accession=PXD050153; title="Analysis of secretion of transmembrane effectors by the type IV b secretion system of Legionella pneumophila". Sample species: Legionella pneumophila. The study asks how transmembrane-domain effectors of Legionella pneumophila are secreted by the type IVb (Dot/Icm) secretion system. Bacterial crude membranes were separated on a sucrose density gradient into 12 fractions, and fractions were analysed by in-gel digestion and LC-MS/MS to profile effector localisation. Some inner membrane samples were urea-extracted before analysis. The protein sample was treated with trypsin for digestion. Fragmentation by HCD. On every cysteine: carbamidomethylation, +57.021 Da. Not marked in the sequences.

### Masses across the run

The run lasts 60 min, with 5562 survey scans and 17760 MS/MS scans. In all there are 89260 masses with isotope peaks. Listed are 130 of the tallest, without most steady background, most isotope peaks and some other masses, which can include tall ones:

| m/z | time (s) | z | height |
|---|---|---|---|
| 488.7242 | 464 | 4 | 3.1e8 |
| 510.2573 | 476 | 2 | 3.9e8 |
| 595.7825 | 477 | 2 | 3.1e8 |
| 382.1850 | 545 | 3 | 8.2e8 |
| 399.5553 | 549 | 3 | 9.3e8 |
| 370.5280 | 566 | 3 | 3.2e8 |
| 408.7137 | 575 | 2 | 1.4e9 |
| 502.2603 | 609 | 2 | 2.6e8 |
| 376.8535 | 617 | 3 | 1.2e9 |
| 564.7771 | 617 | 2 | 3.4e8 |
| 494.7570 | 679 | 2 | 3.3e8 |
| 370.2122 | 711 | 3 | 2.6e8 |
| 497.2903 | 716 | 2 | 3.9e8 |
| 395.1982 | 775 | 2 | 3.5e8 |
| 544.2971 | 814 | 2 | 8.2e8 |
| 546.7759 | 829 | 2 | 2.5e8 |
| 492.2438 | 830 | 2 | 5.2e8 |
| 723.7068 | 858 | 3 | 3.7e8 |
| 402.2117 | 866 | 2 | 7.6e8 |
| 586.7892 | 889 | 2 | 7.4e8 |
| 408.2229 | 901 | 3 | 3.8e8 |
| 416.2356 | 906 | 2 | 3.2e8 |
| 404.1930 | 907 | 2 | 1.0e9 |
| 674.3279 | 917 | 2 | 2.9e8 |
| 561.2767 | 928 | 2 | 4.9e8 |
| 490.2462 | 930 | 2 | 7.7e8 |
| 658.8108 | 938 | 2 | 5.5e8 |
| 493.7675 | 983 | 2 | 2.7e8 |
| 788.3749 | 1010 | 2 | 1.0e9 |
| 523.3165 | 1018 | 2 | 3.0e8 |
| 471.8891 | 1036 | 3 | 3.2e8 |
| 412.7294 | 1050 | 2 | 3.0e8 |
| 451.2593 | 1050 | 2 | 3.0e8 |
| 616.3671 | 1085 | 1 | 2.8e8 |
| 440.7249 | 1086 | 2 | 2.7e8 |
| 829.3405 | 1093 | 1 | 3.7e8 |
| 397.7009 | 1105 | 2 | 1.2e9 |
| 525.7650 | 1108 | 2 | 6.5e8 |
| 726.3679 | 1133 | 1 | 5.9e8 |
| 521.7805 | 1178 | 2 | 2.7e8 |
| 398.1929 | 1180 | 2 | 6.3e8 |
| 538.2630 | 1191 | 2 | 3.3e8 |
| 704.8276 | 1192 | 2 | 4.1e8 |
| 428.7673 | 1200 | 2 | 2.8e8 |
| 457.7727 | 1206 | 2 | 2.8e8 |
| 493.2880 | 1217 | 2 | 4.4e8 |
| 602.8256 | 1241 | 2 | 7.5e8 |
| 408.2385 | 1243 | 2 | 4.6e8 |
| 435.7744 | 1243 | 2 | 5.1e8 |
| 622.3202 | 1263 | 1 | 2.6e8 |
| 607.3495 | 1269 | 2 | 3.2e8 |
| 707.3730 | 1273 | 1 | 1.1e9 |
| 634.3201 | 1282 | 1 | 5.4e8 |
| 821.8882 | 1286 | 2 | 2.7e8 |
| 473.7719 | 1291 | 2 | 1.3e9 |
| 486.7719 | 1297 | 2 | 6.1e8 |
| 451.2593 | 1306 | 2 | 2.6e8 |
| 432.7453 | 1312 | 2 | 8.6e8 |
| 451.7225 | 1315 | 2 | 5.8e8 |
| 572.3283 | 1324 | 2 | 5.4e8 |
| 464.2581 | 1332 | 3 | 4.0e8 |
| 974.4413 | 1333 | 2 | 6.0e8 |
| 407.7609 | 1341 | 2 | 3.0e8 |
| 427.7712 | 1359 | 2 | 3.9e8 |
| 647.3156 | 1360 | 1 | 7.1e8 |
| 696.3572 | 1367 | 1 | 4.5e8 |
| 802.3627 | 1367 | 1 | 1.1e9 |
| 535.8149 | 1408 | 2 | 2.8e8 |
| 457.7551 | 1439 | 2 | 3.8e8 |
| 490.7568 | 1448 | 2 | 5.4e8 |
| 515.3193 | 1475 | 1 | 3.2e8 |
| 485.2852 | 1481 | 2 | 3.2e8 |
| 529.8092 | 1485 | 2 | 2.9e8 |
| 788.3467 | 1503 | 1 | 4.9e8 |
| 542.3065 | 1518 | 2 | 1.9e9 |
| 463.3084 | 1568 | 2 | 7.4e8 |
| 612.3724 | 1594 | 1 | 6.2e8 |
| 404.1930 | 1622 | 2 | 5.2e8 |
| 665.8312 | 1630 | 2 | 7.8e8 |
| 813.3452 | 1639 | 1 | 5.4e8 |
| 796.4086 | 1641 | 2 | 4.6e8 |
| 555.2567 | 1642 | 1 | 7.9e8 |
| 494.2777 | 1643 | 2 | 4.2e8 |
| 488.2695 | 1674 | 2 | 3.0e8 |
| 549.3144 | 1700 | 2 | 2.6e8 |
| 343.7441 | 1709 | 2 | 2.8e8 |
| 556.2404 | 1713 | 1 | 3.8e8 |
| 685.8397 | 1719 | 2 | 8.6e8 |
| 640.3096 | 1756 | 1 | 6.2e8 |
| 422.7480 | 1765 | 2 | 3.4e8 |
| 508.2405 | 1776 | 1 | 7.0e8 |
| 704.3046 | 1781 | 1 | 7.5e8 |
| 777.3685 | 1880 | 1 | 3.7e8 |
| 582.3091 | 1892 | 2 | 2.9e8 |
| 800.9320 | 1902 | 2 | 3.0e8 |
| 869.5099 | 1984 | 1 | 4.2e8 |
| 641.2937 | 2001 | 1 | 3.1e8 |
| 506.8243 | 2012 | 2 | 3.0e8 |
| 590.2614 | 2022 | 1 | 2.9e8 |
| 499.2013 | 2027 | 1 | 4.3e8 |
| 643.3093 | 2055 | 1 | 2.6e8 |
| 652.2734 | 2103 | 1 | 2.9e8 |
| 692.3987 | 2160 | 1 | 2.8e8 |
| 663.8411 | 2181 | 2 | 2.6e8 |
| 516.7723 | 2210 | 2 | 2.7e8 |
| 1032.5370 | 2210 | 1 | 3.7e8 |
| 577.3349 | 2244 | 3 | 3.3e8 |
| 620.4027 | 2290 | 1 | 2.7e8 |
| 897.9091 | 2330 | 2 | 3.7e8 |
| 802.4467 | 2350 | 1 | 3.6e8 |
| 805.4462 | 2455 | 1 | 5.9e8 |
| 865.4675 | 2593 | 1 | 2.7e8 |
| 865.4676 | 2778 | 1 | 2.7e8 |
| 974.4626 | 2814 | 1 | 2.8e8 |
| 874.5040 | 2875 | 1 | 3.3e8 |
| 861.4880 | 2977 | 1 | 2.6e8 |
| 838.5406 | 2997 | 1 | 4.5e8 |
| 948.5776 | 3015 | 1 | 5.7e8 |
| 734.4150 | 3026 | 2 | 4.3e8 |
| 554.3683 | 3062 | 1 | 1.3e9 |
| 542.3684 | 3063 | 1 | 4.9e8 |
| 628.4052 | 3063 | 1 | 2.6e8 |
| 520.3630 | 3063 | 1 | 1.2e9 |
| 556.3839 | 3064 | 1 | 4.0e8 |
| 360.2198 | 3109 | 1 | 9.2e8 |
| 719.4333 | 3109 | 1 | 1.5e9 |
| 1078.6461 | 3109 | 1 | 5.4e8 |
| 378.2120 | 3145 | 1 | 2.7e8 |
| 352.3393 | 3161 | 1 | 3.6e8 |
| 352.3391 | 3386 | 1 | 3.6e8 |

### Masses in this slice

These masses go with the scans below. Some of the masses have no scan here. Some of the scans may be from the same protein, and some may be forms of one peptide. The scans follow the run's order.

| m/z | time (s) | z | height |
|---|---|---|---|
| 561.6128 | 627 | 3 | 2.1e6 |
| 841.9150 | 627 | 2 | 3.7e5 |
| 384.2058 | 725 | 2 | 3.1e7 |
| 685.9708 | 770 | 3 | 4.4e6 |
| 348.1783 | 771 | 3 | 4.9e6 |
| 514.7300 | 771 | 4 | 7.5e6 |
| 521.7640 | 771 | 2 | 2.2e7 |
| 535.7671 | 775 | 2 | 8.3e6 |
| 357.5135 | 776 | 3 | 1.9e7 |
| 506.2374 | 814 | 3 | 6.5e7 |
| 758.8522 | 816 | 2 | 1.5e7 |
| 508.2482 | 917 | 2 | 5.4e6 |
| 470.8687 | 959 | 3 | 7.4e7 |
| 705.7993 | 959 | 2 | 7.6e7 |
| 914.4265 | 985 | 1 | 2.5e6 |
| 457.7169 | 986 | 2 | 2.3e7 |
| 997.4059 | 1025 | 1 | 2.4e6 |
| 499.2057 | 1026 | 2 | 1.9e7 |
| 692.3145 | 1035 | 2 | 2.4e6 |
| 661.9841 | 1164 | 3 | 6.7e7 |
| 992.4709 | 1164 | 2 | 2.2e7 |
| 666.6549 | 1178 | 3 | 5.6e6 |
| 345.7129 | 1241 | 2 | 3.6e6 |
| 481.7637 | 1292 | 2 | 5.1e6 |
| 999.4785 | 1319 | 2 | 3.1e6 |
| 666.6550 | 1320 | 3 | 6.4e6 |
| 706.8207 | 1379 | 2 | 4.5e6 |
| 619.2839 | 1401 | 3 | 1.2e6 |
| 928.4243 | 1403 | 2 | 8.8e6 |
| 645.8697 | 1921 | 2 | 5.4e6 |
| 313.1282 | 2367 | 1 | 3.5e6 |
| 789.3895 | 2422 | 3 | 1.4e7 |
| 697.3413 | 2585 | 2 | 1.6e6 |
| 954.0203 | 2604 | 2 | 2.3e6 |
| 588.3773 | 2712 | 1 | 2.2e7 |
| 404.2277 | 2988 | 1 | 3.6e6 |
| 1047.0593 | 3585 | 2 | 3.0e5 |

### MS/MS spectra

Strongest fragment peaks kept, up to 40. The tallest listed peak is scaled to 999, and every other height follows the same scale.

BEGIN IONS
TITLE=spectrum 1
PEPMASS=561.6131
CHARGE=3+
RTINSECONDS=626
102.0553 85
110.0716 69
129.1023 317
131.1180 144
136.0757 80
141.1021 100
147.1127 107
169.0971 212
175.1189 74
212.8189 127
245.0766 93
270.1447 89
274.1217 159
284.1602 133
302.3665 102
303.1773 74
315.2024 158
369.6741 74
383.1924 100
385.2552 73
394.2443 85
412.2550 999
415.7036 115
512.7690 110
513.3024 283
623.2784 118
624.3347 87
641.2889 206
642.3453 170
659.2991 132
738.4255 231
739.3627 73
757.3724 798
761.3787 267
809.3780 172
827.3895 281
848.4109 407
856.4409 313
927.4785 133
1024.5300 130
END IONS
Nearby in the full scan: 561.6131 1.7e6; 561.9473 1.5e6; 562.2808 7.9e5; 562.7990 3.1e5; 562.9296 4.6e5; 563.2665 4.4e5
Matched peaks: {"y1": 147.11, "y3": 315.20, "y4": 412.26, "y5": 513.30, "y6": 642.35, "y7": 757.37, "y8": 856.44, "y9": 927.48, "y10": 1024.53, "y10^2": 512.77, "b6": 659.30, "b8": 827.39, "y1-H2O": 129.10, "y4-H2O": 394.24, "y6-H2O": 624.33, "y7-H2O": 739.36, "b6-H2O": 641.29, "b7-H2O^2": 369.67, "b8-H2O": 809.38, "a1": 102.06, "PA-CO internal": 141.10, "PA internal": 169.10, "DE internal": 245.08, "PAVD internal": 383.19}
Proposed peptide: EKENASPAVDETPPAK (prob. 99%)

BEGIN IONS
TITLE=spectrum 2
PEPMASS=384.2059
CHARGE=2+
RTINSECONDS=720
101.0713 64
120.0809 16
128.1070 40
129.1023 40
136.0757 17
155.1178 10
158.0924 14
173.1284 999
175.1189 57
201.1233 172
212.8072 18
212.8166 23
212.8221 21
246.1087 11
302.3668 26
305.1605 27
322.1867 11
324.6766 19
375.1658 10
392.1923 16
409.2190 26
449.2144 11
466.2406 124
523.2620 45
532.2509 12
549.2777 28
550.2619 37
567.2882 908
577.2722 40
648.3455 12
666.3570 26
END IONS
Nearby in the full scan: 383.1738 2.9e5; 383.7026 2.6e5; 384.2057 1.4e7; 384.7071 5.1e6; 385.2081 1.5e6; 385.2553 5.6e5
Matched peaks: {"y1": 175.12, "y2": 322.19, "y3": 409.22, "y4": 466.24, "y5": 567.29, "y6": 666.36, "b2": 201.12, "y1-NH3": 158.09, "y2-NH3": 305.16, "y3-NH3": 392.19, "y4-NH3": 449.21, "y5-H2O": 549.28, "y5-NH3": 550.26, "y6-H2O": 648.35, "y6-H2O^2": 324.68, "a2": 173.13, "TGS internal": 246.11, "F immonium": 120.08}
Proposed peptide: TVTGSFR (prob. 99%)

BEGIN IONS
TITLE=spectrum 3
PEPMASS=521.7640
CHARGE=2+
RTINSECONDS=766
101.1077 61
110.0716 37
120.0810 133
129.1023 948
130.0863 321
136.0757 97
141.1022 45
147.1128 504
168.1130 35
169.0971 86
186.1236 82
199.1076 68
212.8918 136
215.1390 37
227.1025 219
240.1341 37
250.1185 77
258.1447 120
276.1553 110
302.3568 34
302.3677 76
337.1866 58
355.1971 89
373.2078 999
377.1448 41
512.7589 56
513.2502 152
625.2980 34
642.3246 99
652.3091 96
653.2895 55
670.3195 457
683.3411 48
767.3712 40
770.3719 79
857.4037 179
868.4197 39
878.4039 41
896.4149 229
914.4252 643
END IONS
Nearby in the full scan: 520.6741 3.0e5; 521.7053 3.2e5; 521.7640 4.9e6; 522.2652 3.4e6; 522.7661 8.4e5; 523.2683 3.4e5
Matched peaks: {"y1": 147.11, "y2": 276.16, "y3": 373.21, "y5": 683.34, "y6": 770.37, "y7": 857.40, "y8": 914.43, "b2": 186.12, "b6": 670.32, "b7": 767.37, "b8": 896.41, "y1-H2O": 129.10, "y1-NH3": 130.09, "y2-H2O": 258.14, "y3-H2O": 355.20, "b2-H2O": 168.11, "b2-NH3": 169.10, "b6-H2O": 652.31, "b6-NH3": 653.29, "b8-H2O": 878.40, "a1": 101.11, "a6": 642.32, "a8": 868.42, "prec-H2O^2": 512.76, "prec-NH3^2": 513.25, "PE-CO internal": 199.11, "PE internal": 227.10, "F immonium": 120.08, "Y immonium": 136.08}
Proposed peptide: KGSSYFPEK (prob. 99%)

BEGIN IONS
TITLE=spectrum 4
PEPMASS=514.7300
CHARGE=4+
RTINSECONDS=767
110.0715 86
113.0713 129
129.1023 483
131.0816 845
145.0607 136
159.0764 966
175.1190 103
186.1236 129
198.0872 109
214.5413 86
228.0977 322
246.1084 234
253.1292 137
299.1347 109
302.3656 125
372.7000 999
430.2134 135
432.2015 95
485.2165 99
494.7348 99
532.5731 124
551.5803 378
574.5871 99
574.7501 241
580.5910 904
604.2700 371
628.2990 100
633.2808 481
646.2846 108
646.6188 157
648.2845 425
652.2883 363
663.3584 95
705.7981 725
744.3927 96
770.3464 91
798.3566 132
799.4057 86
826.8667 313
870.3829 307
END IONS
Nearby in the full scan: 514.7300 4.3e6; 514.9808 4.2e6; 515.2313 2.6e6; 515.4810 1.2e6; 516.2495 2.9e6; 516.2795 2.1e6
Matched peaks: {"y1": 175.12, "y3": 432.20, "y6": 744.39, "y6^2": 372.70, "y7^2": 430.21, "y8^2": 494.73, "y9^2": 574.75, "y10^2": 648.28, "y11^2": 705.80, "y13^2": 798.36, "y13^3": 532.57, "y14^2": 826.87, "y14^3": 551.58, "y15^2": 870.38, "y15^3": 580.59, "y16^3": 604.27, "y17^3": 633.28, "y18^3": 652.29, "b2": 159.08, "b3": 246.11, "b17^3": 574.59, "b3-H2O": 228.10, "b4-H2O": 299.13, "b8-H2O": 628.30, "a2": 131.08, "GS internal": 145.06, "GK internal": 186.12}
Proposed peptide: TGSASGGKDFCEDVGRPCR (prob. 99%)

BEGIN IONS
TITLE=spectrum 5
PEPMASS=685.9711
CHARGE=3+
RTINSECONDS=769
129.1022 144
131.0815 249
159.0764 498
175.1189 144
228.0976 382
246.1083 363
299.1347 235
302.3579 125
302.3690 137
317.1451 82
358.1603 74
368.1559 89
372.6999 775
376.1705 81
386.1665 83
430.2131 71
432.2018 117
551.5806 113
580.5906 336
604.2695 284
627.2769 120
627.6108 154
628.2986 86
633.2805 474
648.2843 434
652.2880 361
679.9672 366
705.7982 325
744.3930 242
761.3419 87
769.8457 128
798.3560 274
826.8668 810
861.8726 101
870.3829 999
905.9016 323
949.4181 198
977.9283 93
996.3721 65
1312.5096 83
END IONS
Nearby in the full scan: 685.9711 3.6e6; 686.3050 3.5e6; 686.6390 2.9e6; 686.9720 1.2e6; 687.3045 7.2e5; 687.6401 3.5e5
The same neutral mass as scan 4, in a different charge state and at about the same time. Recurring here: scan 4's y10^2, y11^2, y13^2, y14^2, y15^2, y16^3, y17^3 and y18^3.
Matched peaks: {"y1": 175.12, "y3": 432.20, "y6": 744.39, "y6^2": 372.70, "y7^2": 430.21, "y10^2": 648.28, "y11^2": 705.80, "y12^2": 769.85, "y13^2": 798.36, "y14^2": 826.87, "y15^2": 870.38, "y16^2": 905.90, "y16^3": 604.27, "y17^2": 949.42, "y17^3": 633.28, "y18^2": 977.93, "y18^3": 652.29, "b2": 159.08, "b3": 246.11, "b4": 317.15, "b9": 761.34, "b13": 1312.51, "y15-NH3^2": 861.87, "b3-H2O": 228.10, "b4-H2O": 299.13, "b5-H2O": 386.17, "b8-H2O": 628.30, "a2": 131.08, "prec-H2O^3": 679.97}
Proposed peptide: TGSASGGKDFCEDVGRPCR (prob. 99%)

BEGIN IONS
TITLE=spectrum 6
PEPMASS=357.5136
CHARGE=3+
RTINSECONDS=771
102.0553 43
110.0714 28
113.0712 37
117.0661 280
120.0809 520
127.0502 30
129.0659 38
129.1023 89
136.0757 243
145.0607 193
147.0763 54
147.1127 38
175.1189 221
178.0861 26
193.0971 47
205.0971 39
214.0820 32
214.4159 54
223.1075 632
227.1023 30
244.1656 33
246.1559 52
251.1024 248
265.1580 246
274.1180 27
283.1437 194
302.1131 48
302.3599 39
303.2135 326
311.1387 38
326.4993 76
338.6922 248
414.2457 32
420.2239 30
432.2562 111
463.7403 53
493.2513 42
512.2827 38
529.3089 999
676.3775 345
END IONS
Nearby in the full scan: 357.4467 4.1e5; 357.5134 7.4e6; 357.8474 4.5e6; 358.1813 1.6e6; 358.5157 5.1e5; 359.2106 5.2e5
Matched peaks: {"y1": 175.12, "y2": 303.21, "y3": 432.26, "y4": 529.31, "y4^2": 265.16, "y5": 676.38, "y5^2": 338.69, "y6^2": 420.22, "y7^2": 463.74, "b2": 145.06, "y3-H2O": 414.25, "y4-NH3": 512.28, "b2-H2O": 127.05, "b3-H2O": 214.08, "a2": 117.07, "SY-CO internal": 223.11, "PE internal": 227.10, "SY internal": 251.10, "YF-CO internal": 283.14, "YF internal": 311.14, "E immonium": 102.06, "F immonium": 120.08, "Y immonium": 136.08}
Proposed peptide: GSSYFPEKR (prob. 99%)

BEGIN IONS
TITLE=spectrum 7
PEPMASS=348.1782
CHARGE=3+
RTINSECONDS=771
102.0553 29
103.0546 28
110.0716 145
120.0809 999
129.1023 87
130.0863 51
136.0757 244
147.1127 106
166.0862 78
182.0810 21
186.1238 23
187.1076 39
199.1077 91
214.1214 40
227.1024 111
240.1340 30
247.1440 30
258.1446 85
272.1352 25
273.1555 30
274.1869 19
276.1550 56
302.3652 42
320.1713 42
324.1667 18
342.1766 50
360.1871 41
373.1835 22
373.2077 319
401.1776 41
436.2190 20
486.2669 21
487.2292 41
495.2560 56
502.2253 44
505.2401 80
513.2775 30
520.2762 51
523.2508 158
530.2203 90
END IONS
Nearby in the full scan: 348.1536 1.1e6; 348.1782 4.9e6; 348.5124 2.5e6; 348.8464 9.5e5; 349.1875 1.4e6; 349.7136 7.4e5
Same neutral mass as scan 3, at another charge and at about the same time. Shared peaks include scan 3's b2, y1, y2 and y3.
Matched peaks: {"y1": 147.11, "y2": 276.16, "y3": 373.21, "y3^2": 187.11, "y4": 520.28, "y5^2": 342.18, "b2": 186.12, "b3": 273.16, "b4": 360.19, "b5": 523.25, "y1-H2O": 129.10, "y1-NH3": 130.09, "y2-H2O": 258.14, "b5-H2O": 505.24, "a5": 495.26, "PE-CO internal": 199.11, "PE internal": 227.10, "E immonium": 102.06, "F immonium": 120.08, "Y immonium": 136.08}
Proposed peptide: KGSSYFPEK (prob. 99%)

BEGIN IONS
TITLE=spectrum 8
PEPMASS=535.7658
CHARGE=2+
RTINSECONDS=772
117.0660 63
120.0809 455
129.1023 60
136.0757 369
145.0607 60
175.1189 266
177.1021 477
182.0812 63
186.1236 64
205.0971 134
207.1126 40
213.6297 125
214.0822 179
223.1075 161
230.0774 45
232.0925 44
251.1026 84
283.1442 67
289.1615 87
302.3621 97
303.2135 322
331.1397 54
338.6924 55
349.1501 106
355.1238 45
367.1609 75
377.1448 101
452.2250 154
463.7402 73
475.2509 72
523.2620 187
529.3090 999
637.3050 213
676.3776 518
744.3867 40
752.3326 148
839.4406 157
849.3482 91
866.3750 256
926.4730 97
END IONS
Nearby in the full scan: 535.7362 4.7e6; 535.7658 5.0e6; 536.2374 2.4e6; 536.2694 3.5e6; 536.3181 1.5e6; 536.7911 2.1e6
Same neutral mass as scan 6, in a different charge state and at about the same time. Recurring here: that scan's b2, y1, y2, y4, y5, y5^2 and y7^2.
Matched peaks: {"y1": 175.12, "y2": 303.21, "y4": 529.31, "y5": 676.38, "y5^2": 338.69, "y6": 839.44, "y7": 926.47, "y7^2": 463.74, "b2": 145.06, "b3": 232.09, "b3-H2O": 214.08, "b4-H2O": 377.14, "a2": 117.07, "SY-CO internal": 223.11, "SY internal": 251.10, "F immonium": 120.08, "Y immonium": 136.08}
Proposed peptide: GSSYFPEKR (prob. 99%)
Probable co-eluting peptide: GFNDNAYNR [z=2] - b2 205.10, y2 289.16, y3 452.23, y4 523.26, y5 637.31, y6 752.33, y7 866.38

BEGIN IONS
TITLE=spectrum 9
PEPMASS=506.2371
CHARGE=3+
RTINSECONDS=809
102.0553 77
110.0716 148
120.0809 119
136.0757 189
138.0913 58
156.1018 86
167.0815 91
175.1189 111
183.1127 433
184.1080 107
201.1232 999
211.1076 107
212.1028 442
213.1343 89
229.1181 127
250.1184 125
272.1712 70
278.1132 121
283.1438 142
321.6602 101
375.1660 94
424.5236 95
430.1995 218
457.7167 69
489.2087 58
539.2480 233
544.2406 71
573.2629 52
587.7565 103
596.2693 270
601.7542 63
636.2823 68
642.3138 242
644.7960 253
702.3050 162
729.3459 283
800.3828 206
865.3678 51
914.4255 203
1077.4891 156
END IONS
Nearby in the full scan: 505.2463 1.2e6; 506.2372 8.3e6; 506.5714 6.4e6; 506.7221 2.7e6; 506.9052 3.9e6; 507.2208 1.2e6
Matched peaks: {"y1": 175.12, "y5": 642.31, "y5^2": 321.66, "y6": 729.35, "y7": 800.38, "y8": 914.43, "y8^2": 457.72, "y9": 1077.49, "y9^2": 539.25, "y10^2": 596.27, "y11^2": 644.80, "y11^3": 430.20, "b2": 229.12, "y10-NH3^2": 587.76, "y11-NH3^2": 636.28, "b2-H2O": 211.11, "a1": 102.06, "a2": 201.12, "PN-CO internal": 184.11, "PN internal": 212.10, "NY-CO internal": 250.12, "NY internal": 278.11, "PNY internal": 375.17, "PNYN internal": 489.21, "H immonium": 110.07, "Y immonium": 136.08}
Proposed peptide: EVPNYNASHGCIR (prob. 99%)

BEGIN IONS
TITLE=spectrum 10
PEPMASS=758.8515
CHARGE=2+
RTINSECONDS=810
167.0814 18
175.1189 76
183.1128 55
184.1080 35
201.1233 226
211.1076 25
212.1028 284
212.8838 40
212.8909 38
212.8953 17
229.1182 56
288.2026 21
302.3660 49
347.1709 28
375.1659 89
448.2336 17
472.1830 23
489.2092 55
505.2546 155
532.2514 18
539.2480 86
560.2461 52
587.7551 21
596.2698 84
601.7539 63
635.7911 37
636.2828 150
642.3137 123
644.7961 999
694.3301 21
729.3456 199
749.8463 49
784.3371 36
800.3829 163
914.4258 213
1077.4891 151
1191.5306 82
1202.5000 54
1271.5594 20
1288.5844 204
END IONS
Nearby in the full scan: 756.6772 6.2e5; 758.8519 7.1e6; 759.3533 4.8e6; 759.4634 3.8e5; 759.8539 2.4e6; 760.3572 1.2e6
Same neutral mass as scan 9, in a different charge state and at about the same time. Shared peaks include that scan's y5, y6, y7, y8, y9, y9^2, y10^2 and y11^2.
Matched peaks: {"y1": 175.12, "y2": 288.20, "y3": 448.23, "y4": 505.25, "y5": 642.31, "y6": 729.35, "y7": 800.38, "y8": 914.43, "y9": 1077.49, "y9^2": 539.25, "y10": 1191.53, "y10^2": 596.27, "y11": 1288.58, "y11^2": 644.80, "y12^2": 694.33, "b2": 229.12, "y10-NH3^2": 587.76, "y11-NH3": 1271.56, "y11-H2O^2": 635.79, "y11-NH3^2": 636.28, "b2-H2O": 211.11, "a2": 201.12, "prec-H2O^2": 749.85, "PN-CO internal": 184.11, "PN internal": 212.10, "PNY internal": 375.17, "PNYN internal": 489.21, "PNYNA internal": 560.25}
Proposed peptide: EVPNYNASHGCIR (prob. 99%)

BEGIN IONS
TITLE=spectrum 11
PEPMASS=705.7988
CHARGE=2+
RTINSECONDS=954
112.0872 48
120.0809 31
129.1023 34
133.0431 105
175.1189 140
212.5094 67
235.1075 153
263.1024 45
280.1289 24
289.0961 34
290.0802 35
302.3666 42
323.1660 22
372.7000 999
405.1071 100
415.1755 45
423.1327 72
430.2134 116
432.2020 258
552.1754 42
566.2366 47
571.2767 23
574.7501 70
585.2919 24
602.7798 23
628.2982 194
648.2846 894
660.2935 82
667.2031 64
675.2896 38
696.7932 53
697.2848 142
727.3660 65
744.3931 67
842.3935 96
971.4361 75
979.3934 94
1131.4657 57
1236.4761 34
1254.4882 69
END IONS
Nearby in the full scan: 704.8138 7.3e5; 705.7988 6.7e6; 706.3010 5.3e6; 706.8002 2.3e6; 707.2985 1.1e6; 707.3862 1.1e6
Relative to scan 4, the neutral mass is about 645.31 Da lighter. The peaks in common include scan 4's y1, y3, y6, y6^2, y7^2, y9^2 and y10^2.
Matched peaks: {"y1": 175.12, "y3": 432.20, "y5^2": 323.17, "y6": 744.39, "y6^2": 372.70, "y7^2": 430.21, "y9^2": 574.75, "y10^2": 648.28, "b2": 263.10, "b3": 423.13, "b4": 552.18, "b5": 667.20, "b8": 979.39, "b10": 1236.48, "y3-NH3": 415.18, "y4-NH3": 571.28, "y5-NH3": 628.30, "y6-NH3": 727.37, "y7-NH3": 842.39, "y8-NH3": 971.44, "y9-NH3": 1131.47, "y9-NH3^2": 566.24, "a2": 235.11, "prec-H2O^2": 696.79, "prec-NH3^2": 697.28, "CE internal": 290.08, "CED internal": 405.11, "R-NH3 immonium": 112.09, "F immonium": 120.08, "C(cam) immonium": 133.04}
Proposed peptide: DFCEDVGRPCR (prob. 99%)

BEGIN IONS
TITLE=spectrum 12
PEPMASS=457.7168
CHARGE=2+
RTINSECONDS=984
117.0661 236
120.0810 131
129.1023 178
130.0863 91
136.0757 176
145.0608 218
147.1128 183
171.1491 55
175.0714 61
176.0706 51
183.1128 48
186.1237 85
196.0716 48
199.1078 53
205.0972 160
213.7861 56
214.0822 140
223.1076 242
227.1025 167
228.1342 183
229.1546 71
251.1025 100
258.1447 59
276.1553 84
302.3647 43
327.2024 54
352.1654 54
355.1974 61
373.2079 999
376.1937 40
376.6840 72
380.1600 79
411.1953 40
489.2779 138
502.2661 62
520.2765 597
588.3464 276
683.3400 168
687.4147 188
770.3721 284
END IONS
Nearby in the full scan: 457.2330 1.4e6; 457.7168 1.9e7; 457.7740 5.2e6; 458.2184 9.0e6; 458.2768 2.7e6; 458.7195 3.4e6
Against scan 7, the neutral mass is about 128.09 Da lighter. The peaks in common include that scan's y1, y2, y3 and y4. Moved by the same mass: scan 7's b3 to 145.06 (b2 here).
Matched peaks: {"y1": 147.11, "y2": 276.16, "y3": 373.21, "y4": 520.28, "y5": 683.34, "y6": 770.37, "b2": 145.06, "y1-H2O": 129.10, "y1-NH3": 130.09, "y2-H2O": 258.14, "y3-H2O": 355.20, "y4-H2O": 502.27, "y6-H2O^2": 376.68, "b3-H2O": 214.08, "a2": 117.07, "SS internal": 175.07, "PE-CO internal": 199.11, "SY-CO internal": 223.11, "PE internal": 227.10, "SY internal": 251.10, "F immonium": 120.08, "Y immonium": 136.08}
Proposed peptide: GSSYFPEK (prob. 98%)

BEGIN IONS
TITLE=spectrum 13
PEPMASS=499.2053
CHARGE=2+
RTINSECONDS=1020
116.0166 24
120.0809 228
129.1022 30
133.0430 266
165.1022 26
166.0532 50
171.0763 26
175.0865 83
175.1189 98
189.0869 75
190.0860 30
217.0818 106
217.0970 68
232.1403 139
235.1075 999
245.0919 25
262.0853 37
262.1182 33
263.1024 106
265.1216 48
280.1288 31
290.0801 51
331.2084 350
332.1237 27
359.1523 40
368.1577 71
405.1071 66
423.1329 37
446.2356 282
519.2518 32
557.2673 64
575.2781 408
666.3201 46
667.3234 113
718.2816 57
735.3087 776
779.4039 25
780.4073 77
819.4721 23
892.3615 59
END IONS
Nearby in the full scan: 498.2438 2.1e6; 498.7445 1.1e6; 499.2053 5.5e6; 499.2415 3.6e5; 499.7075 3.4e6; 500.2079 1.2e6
Relative to scan 11, the neutral mass is about 413.19 Da lighter. Recurring here: that scan's b2, b3 and y1. Shifted by that mass, divided by the ion's charge: that scan's y6 to 331.21 (y3 here), y9^2 to 368.16 (y6^2 here).
Matched peaks: {"y1": 175.12, "y2": 232.14, "y3": 331.21, "y4": 446.24, "y5": 575.28, "y6": 735.31, "y6^2": 368.16, "b2": 263.10, "b3": 423.13, "y5-H2O": 557.27, "y6-NH3": 718.28, "y6-H2O^2": 359.15, "b2-H2O": 245.09, "a2": 235.11, "CE-CO internal": 262.09, "CE internal": 290.08, "CED internal": 405.11, "F immonium": 120.08, "C(cam) immonium": 133.04}
Proposed peptide: DFCEDVGR (prob. 99%)

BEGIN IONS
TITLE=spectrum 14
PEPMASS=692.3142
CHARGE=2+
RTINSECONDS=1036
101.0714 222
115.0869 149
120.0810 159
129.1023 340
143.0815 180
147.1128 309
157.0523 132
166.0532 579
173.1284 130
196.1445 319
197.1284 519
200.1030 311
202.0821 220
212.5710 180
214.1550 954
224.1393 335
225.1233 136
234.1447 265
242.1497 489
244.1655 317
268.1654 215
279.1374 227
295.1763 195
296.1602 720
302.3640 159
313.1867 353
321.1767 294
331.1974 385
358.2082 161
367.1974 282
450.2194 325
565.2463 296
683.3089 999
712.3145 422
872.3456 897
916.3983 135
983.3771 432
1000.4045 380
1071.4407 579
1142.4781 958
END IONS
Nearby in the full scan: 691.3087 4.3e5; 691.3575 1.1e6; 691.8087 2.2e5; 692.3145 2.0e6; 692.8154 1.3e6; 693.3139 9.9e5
Matched peaks: {"y1": 147.11, "y2": 234.14, "y3": 321.18, "y4": 450.22, "y5": 565.25, "y6": 712.31, "y7": 872.35, "y8": 1000.40, "y9": 1071.44, "y10": 1142.48, "b2": 242.15, "b3": 313.19, "y1-H2O": 129.10, "y8-NH3": 983.38, "b2-H2O": 224.14, "b2-NH3": 225.12, "b3-H2O": 295.18, "b3-NH3": 296.16, "b4-NH3": 367.20, "b8-H2O": 916.40, "a1": 101.07, "a2": 214.16, "prec-H2O^2": 683.31, "AA-CO internal": 115.09, "AA internal": 143.08, "AQ internal": 200.10, "F immonium": 120.08}
Proposed peptide: QLAAQCFDESSK (prob. 99%)

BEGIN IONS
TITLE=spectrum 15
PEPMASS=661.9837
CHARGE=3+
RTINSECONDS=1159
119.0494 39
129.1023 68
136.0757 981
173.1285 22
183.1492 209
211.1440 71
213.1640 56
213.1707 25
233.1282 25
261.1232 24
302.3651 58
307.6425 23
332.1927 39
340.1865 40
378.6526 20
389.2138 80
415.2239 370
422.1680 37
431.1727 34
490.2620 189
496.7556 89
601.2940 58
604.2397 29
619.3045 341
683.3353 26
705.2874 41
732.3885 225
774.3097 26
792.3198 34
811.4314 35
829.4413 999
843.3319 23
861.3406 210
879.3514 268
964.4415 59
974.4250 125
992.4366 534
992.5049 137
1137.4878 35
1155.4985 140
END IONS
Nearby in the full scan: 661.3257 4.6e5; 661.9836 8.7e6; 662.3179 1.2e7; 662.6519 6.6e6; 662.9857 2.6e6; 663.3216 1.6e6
Matched peaks: {"y4": 332.19, "y5": 389.21, "y6": 490.26, "y7": 619.30, "y8": 732.39, "y9": 829.44, "y9^2": 415.22, "y10": 992.50, "y10^2": 496.76, "b5": 604.24, "b6": 705.29, "b7": 792.32, "b8": 879.35, "b9": 992.44, "b10": 1155.50, "y1-H2O": 129.10, "y7-H2O": 601.29, "y9-H2O": 811.43, "b7-H2O": 774.31, "b8-H2O": 861.34, "b8-H2O^2": 431.17, "b9-H2O": 974.43, "b10-H2O": 1137.49, "a9": 964.44, "PI-CO internal": 183.15, "PI internal": 211.14, "YP-CO internal": 233.13, "YP internal": 261.12, "PIE internal": 340.19, "Y immonium": 136.08}
Proposed peptide: KGEECTSSIYPIETGGGAK (prob. 99%)

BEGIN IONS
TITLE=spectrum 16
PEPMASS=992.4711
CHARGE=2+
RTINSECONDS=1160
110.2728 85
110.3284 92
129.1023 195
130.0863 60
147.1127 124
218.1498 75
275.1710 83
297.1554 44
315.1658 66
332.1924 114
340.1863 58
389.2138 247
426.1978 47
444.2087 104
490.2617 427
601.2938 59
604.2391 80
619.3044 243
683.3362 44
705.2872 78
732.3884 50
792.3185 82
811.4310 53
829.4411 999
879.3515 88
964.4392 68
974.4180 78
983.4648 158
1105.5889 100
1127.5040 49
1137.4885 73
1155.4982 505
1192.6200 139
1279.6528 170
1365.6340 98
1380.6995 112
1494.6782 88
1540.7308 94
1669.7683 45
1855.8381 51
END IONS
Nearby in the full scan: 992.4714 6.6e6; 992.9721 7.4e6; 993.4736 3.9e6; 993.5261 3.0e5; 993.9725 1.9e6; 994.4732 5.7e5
Same neutral mass as scan 15, at another charge and at about the same time. Shared peaks include scan 15's b8, b10, y4, y5, y6, y7, y8 and y9.
Matched peaks: {"y1": 147.11, "y2": 218.15, "y3": 275.17, "y4": 332.19, "y5": 389.21, "y6": 490.26, "y7": 619.30, "y8": 732.39, "y9": 829.44, "y11": 1105.59, "y12": 1192.62, "y13": 1279.65, "y14": 1380.70, "y15": 1540.73, "y16": 1669.77, "y18": 1855.84, "b3": 315.17, "b4": 444.21, "b5": 604.24, "b6": 705.29, "b7": 792.32, "b8": 879.35, "b10": 1155.50, "b12": 1365.63, "b13": 1494.68, "y1-H2O": 129.10, "y1-NH3": 130.09, "y7-H2O": 601.29, "y9-H2O": 811.43, "b3-H2O": 297.16, "b4-H2O": 426.20, "b9-H2O": 974.42, "b10-H2O": 1137.49, "a10": 1127.50, "prec-H2O^2": 983.46, "PIE internal": 340.19}
Proposed peptide: KGEECTSSIYPIETGGGAK (prob. 99%)

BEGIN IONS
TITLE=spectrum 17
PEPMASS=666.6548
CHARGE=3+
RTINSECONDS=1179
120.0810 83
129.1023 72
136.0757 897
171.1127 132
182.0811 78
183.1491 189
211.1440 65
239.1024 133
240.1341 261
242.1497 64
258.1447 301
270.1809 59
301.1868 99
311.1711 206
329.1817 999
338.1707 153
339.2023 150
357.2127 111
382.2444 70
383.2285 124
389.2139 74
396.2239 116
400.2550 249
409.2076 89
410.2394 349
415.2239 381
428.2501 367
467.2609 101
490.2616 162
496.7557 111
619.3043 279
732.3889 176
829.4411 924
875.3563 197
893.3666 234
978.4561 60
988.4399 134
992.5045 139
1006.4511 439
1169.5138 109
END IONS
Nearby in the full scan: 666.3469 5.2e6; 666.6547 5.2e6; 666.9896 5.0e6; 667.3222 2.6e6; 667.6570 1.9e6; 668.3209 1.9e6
Matched peaks: {"y5": 389.21, "y6": 490.26, "y7": 619.30, "y8": 732.39, "y9": 829.44, "y9^2": 415.22, "y10": 992.50, "y10^2": 496.76, "b3": 329.18, "b8": 893.37, "b9": 1006.45, "b10": 1169.51, "y1-H2O": 129.10, "y3-NH3": 258.14, "b3-H2O": 311.17, "b8-H2O": 875.36, "b9-H2O": 988.44, "a3": 301.19, "a9": 978.46, "PI-CO internal": 183.15, "PI internal": 211.14, "Y immonium": 136.08}
Proposed peptide: KGE[+14.0157]ECTSSIYPIETGGGAK (prob. 30%); or KGEE[+14.0157]CTSSIYPIETGGGAK (prob. 5%); or other (prob. 65%)

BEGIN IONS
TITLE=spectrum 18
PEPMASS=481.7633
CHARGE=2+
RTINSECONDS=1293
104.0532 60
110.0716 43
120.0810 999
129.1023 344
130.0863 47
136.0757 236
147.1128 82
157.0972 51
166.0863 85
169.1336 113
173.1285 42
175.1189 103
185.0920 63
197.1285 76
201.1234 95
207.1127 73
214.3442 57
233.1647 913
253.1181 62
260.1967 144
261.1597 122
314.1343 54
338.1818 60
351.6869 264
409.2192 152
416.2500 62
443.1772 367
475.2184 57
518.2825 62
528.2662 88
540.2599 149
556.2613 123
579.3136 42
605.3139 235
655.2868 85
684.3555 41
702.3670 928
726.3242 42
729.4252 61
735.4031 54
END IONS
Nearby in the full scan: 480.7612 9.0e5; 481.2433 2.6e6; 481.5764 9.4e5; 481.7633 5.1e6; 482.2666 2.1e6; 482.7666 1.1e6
Matched peaks: {"y1": 147.11, "y2": 260.20, "y4": 518.28, "y5": 605.31, "y6": 702.37, "y6^2": 351.69, "b2": 261.16, "y1-H2O": 129.10, "y1-NH3": 130.09, "y6-H2O": 684.36, "a2": 233.16, "PS-CO internal": 157.10, "PS internal": 185.09, "PSE internal": 314.13, "PSEE internal": 443.18, "PSEEI internal": 556.26, "F immonium": 120.08}
Proposed peptide: FLPSEEIK (prob. 99%)

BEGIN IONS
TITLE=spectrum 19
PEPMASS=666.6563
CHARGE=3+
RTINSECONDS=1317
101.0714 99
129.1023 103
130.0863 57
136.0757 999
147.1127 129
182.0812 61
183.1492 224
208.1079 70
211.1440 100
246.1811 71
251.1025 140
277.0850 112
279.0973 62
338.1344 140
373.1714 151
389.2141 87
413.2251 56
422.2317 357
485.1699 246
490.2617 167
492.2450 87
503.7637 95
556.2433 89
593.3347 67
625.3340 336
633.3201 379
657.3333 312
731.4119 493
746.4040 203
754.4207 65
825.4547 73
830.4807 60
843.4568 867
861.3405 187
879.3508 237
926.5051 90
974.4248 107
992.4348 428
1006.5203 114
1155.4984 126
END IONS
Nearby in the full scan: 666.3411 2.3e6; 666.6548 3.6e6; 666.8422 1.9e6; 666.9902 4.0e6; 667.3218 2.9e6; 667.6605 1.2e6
Matched peaks: {"y1": 147.11, "y5": 389.21, "y6": 490.26, "y7": 633.32, "y8": 746.40, "y9": 843.46, "y9^2": 422.23, "y10": 1006.52, "y10^2": 503.76, "b8": 879.35, "b9": 992.43, "b10": 1155.50, "y1-H2O": 129.10, "y1-NH3": 130.09, "y9-H2O^2": 413.23, "b8-H2O": 861.34, "b9-H2O": 974.42, "PI-CO internal": 183.15, "PI internal": 211.14, "Y immonium": 136.08}
Proposed peptide: KGEECTSSIYPIE[+14.0157]TGGGAK (prob. 40%); or other (prob. 60%)

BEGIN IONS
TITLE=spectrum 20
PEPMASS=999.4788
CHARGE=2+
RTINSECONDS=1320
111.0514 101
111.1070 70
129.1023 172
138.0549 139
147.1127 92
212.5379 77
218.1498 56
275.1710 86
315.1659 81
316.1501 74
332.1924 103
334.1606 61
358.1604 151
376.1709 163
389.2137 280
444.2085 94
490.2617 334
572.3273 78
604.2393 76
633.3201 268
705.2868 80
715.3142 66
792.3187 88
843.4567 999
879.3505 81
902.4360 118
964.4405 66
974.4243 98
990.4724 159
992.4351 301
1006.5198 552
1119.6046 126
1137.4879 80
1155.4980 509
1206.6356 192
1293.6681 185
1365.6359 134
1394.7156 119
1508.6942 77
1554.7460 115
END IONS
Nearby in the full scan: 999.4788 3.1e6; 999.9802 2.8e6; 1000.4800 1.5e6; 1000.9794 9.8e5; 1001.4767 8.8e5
Against scan 15, the neutral mass is about 14.01 Da heavier. Recurring here: scan 15's b6, b7, b8, b9, b10, y4, y5 and y6. Moved by the same mass: scan 15's y7 to 633.32, y9 to 843.46, y10 to 1006.52.
Matched peaks: {"y1": 147.11, "y2": 218.15, "y3": 275.17, "y4": 332.19, "y5": 389.21, "y6": 490.26, "y7": 633.32, "y9": 843.46, "y10": 1006.52, "y11": 1119.60, "y12": 1206.64, "y13": 1293.67, "y14": 1394.72, "y15": 1554.75, "b3": 315.17, "b4": 444.21, "b5": 604.24, "b6": 705.29, "b7": 792.32, "b8": 879.35, "b9": 992.44, "b10": 1155.50, "b12": 1365.64, "b13": 1508.69, "y1-H2O": 129.10, "b9-H2O": 974.42, "b10-H2O": 1137.49, "a9": 964.44, "prec-H2O^2": 990.47}
Proposed peptide: KGEECTSSIYPIE[+14.0157]TGGGAK (prob. 90%)

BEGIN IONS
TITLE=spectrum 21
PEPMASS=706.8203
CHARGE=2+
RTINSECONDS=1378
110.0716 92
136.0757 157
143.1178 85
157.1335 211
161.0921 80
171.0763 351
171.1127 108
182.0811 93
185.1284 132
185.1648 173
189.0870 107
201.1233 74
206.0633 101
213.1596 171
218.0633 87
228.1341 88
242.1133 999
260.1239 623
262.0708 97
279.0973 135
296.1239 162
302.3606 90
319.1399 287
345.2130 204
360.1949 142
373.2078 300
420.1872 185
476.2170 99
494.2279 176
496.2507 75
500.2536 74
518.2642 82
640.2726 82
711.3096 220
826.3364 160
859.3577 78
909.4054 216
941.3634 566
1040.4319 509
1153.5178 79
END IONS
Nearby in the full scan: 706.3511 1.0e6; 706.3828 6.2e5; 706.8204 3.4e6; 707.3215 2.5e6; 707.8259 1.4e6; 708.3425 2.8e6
Matched peaks: {"y1": 182.08, "y2": 319.14, "y3": 420.19, "y5": 640.27, "y6": 711.31, "y7": 826.34, "y8": 941.36, "y9": 1040.43, "y10": 1153.52, "b2": 189.09, "b3": 260.12, "b4": 373.21, "b2-H2O": 171.08, "b3-H2O": 242.11, "a2": 161.09, "a4": 345.21, "AI-CO internal": 157.13, "AI internal": 185.13, "IV-CO internal": 185.16, "IV internal": 213.16, "H immonium": 110.07, "Y immonium": 136.08}
Proposed peptide: STAIVDDAGYTHY (prob. 99%)

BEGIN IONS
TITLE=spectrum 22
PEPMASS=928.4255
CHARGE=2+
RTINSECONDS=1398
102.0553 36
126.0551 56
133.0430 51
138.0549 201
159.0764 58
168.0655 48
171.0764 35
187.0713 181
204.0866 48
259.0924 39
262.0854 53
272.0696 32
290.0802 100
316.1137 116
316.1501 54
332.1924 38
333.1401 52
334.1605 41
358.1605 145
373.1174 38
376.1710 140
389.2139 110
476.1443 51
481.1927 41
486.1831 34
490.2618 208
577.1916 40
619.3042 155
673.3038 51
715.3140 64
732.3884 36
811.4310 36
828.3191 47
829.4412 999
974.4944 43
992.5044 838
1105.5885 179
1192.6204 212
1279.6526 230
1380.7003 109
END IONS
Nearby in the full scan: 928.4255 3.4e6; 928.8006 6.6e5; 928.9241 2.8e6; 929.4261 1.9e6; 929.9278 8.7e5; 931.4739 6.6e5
Against scan 16, the neutral mass is about 128.09 Da lighter. The peaks in common include scan 16's y6, y7, y8, y9, y11, y12, y13 and y14. Shifted by that mass: scan 16's b3 to 187.07 (b2 here), b4 to 316.11 (b3 here), b5 to 476.14 (b4 here), b6 to 577.19 (b5 here).
Matched peaks: {"y4": 332.19, "y5": 389.21, "y6": 490.26, "y7": 619.30, "y8": 732.39, "y9": 829.44, "y10": 992.50, "y11": 1105.59, "y12": 1192.62, "y13": 1279.65, "y14": 1380.70, "b2": 187.07, "b3": 316.11, "b4": 476.14, "b5": 577.19, "y9-H2O": 811.43, "y10-H2O": 974.49, "a2": 159.08, "EE internal": 259.09, "CT internal": 262.09, "EC-H2O internal": 272.07, "EC internal": 290.08, "E immonium": 102.06, "C(cam) immonium": 133.04}
Proposed peptide: GEECTSSIYPIETGGGAK (prob. 99%)

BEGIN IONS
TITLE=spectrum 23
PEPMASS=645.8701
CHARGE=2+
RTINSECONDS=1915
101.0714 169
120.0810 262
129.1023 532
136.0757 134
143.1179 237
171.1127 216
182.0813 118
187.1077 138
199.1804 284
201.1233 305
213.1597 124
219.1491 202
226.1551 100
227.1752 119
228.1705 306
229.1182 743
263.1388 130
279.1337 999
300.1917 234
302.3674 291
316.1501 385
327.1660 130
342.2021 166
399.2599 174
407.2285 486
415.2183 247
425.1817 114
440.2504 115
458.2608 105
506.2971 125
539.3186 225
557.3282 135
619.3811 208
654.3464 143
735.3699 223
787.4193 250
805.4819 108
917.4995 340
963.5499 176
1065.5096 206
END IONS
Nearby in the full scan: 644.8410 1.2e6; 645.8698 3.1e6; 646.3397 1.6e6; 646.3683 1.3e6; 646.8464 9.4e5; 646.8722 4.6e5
Matched peaks: {"y1": 182.08, "y2": 279.13, "y3": 407.23, "y4": 506.30, "y5": 619.38, "y7": 805.48, "y9": 963.55, "b2": 229.12, "b7-H2O": 654.35, "a2": 201.12, "a3": 300.19, "SVIV internal": 399.26, "Y immonium": 136.08}
Proposed peptide: IDVGTSVIVKPY (prob. 99%)

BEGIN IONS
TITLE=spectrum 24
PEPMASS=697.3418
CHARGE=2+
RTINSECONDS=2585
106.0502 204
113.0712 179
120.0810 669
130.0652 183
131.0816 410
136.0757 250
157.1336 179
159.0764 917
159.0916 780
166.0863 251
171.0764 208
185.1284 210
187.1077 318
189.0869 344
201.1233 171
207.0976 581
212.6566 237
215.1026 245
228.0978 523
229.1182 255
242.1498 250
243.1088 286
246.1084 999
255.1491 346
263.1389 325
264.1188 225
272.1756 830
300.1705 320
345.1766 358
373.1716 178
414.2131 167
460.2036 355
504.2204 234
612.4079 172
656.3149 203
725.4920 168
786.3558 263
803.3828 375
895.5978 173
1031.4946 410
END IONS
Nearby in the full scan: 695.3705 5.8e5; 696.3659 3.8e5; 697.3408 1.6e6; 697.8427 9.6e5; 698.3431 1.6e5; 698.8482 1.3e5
Matched peaks: {"y1": 106.05, "y2": 207.10, "y3": 264.12, "b2": 300.17, "b3": 414.21, "b5": 656.31, "b6": 803.38, "b8": 1031.49, "y2-H2O": 189.09, "y3-H2O": 246.11, "y4-H2O": 345.18, "y5-H2O": 460.20, "b6-NH3": 786.36, "a2": 272.18, "GT-CO internal": 131.08, "GT internal": 159.08, "DV-CO internal": 187.11, "ID-CO internal": 201.12, "DV internal": 215.10, "ID internal": 229.12, "NQ internal": 243.11, "DVGT internal": 373.17, "NQNF internal": 504.22, "F immonium": 120.08, "W immonium": 159.09}
Proposed peptide: WLNQNFIDVGTS (prob. 99%)

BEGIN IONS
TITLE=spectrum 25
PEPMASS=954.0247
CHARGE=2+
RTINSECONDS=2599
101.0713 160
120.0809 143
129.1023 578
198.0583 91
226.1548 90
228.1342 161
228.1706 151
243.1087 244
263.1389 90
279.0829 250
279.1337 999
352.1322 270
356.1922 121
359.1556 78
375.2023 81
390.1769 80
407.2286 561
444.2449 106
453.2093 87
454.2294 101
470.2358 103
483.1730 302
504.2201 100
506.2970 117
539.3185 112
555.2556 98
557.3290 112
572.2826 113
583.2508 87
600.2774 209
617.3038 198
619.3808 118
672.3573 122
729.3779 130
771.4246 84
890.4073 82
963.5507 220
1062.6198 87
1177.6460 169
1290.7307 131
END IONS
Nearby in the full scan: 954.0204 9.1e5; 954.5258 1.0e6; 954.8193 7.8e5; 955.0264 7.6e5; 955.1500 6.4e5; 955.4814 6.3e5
Relative to scan 23, this peptide measures about 616.31 Da heavier. Shared peaks include that scan's y2, y3, y4, y5 and y9.
Matched peaks: {"y2": 279.13, "y3": 407.23, "y4": 506.30, "y5": 619.38, "y9": 963.55, "y10": 1062.62, "y11": 1177.65, "y12": 1290.73, "b2": 228.13, "b3": 356.19, "b4": 470.24, "b5": 617.30, "b4-NH3": 453.21, "b5-NH3": 600.28, "KP internal": 226.15, "VK internal": 228.17, "NQ internal": 243.11, "NFI internal": 375.20, "QNF internal": 390.18, "NQNF internal": 504.22, "Q immonium": 101.07, "F immonium": 120.08}
Proposed peptide: LNQNFIDVGTSVIVKPY (prob. 90%)

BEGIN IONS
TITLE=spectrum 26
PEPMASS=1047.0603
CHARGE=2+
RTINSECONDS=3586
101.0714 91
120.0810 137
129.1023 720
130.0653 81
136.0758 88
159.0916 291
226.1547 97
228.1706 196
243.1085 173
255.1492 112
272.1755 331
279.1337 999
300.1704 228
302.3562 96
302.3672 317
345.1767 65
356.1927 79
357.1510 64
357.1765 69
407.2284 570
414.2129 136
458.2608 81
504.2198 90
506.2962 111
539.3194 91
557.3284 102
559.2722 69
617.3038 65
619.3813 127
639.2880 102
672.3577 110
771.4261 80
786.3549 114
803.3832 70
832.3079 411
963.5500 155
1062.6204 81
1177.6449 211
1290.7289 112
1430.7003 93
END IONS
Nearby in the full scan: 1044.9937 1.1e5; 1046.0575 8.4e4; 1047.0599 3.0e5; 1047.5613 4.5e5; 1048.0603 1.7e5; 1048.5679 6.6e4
Relative to scan 25, the neutral mass is about 186.07 Da heavier. The peaks in common include scan 25's y2, y3, y4, y5, y9, y10, y11 and y12. Moved by the same mass: that scan's b2 to 414.21 (b3 here), b5 to 803.38 (b6 here).
Matched peaks: {"y2": 279.13, "y3": 407.23, "y4": 506.30, "y5": 619.38, "y9": 963.55, "y10": 1062.62, "y11": 1177.64, "y12": 1290.73, "b2": 300.17, "b3": 414.21, "b6": 803.38, "b5-NH3": 639.29, "b6-NH3": 786.35, "a2": 272.18, "KP internal": 226.15, "VK internal": 228.17, "NQ internal": 243.11, "VGTS internal": 345.18, "LNQ internal": 356.19, "NQN internal": 357.15, "NQNF internal": 504.22, "Q immonium": 101.07, "F immonium": 120.08, "Y immonium": 136.08, "W immonium": 159.09}
Proposed peptide: WLNQNFIDVGTSVIVKPY (prob. 99%)

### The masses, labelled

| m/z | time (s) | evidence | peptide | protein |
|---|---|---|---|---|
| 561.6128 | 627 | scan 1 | EKENASPAVDETPPAK | Protein kinase domain containing protein (A0ABF7PN28) |
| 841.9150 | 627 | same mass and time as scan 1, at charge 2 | EKENASPAVDETPPAK | Protein kinase domain containing protein (A0ABF7PN28) |
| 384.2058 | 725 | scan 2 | TVTGSFR | L,D-transpeptidase (A0A133X7G3) |
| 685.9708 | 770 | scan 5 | TGSASGGKDFCEDVGRPCR | L,D-transpeptidase (A0A133X7G3) |
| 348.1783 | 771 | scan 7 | KGSSYFPEK | L,D-transpeptidase (A0A133X7G3) |
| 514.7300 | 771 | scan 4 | TGSASGGKDFCEDVGRPCR | L,D-transpeptidase (A0A133X7G3) |
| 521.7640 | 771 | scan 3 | KGSSYFPEK | L,D-transpeptidase (A0A133X7G3) |
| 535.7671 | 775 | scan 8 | GSSYFPEKR | L,D-transpeptidase (A0A133X7G3) |
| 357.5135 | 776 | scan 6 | GSSYFPEKR | L,D-transpeptidase (A0A133X7G3) |
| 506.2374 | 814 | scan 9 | EVPNYNASHGCIR | L,D-transpeptidase (A0A133X7G3) |
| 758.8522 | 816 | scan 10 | EVPNYNASHGCIR | L,D-transpeptidase (A0A133X7G3) |
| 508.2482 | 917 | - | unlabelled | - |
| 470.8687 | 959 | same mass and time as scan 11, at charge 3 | DFCEDVGRPCR | L,D-transpeptidase (A0A133X7G3) |
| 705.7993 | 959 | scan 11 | DFCEDVGRPCR | L,D-transpeptidase (A0A133X7G3) |
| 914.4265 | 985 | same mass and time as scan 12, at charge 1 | GSSYFPEK | L,D-transpeptidase (A0A133X7G3) |
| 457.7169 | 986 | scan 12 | GSSYFPEK | L,D-transpeptidase (A0A133X7G3) |
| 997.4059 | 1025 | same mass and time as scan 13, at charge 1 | DFCEDVGR | L,D-transpeptidase (A0A133X7G3) |
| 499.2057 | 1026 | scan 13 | DFCEDVGR | L,D-transpeptidase (A0A133X7G3) |
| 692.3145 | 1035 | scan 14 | QLAAQCFDESSK | Protein kinase domain containing protein (A0ABF7PN28) |
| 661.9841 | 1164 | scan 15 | KGEECTSSIYPIETGGGAK | L,D-transpeptidase (A0A133X7G3) |
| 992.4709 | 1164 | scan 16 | KGEECTSSIYPIETGGGAK | L,D-transpeptidase (A0A133X7G3) |
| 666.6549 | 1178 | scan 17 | KGE[+14.0157]ECTSSIYPIETGGGAK (only a guess) | L,D-transpeptidase (A0A133X7G3), if the peptide is right |
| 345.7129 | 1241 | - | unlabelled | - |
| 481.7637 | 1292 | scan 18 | FLPSEEIK | Protein kinase domain containing protein (A0ABF7PN28) |
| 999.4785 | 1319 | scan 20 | KGEECTSSIYPIE[+14.0157]TGGGAK | L,D-transpeptidase (A0A133X7G3) |
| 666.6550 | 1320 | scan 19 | KGEECTSSIYPIE[+14.0157]TGGGAK (only a guess) | L,D-transpeptidase (A0A133X7G3), if the peptide is right |
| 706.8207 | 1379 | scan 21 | STAIVDDAGYTHY | L,D-transpeptidase (A0A133X7G3) |
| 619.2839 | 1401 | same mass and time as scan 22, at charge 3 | GEECTSSIYPIETGGGAK | L,D-transpeptidase (A0A133X7G3) |
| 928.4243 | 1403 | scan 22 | GEECTSSIYPIETGGGAK | L,D-transpeptidase (A0A133X7G3) |
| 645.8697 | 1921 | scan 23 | IDVGTSVIVKPY | L,D-transpeptidase (A0A133X7G3) |
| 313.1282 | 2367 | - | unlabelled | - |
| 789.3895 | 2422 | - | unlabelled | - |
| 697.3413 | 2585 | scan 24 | WLNQNFIDVGTS | L,D-transpeptidase (A0A133X7G3) |
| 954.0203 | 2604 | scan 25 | LNQNFIDVGTSVIVKPY | L,D-transpeptidase (A0A133X7G3) |
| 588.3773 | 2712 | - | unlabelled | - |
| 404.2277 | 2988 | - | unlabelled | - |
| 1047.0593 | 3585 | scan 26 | WLNQNFIDVGTSVIVKPY | L,D-transpeptidase (A0A133X7G3) |

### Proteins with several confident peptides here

- Scans 1, 14 and 18: 3 peptides of Protein kinase domain containing protein (DI026_09185, A0ABF7PN28). These scans cover residues 594-605, 674-681 and 870-885 of its 930 residues.
- Scans 2, 3, 4, 5, 6, 7, 8, 9, 10, 11, 12, 13, 15, 16, 20, 21, 22, 23, 24, 25 and 26: 15 peptides of L,D-transpeptidase (C3928_05260, A0A133X7G3). These scans cover residues 23-35, 44-53, 82-107, 112-130, 148-160 and 168-185 of its 185 residues. Scans 17 and 19 may belong here too.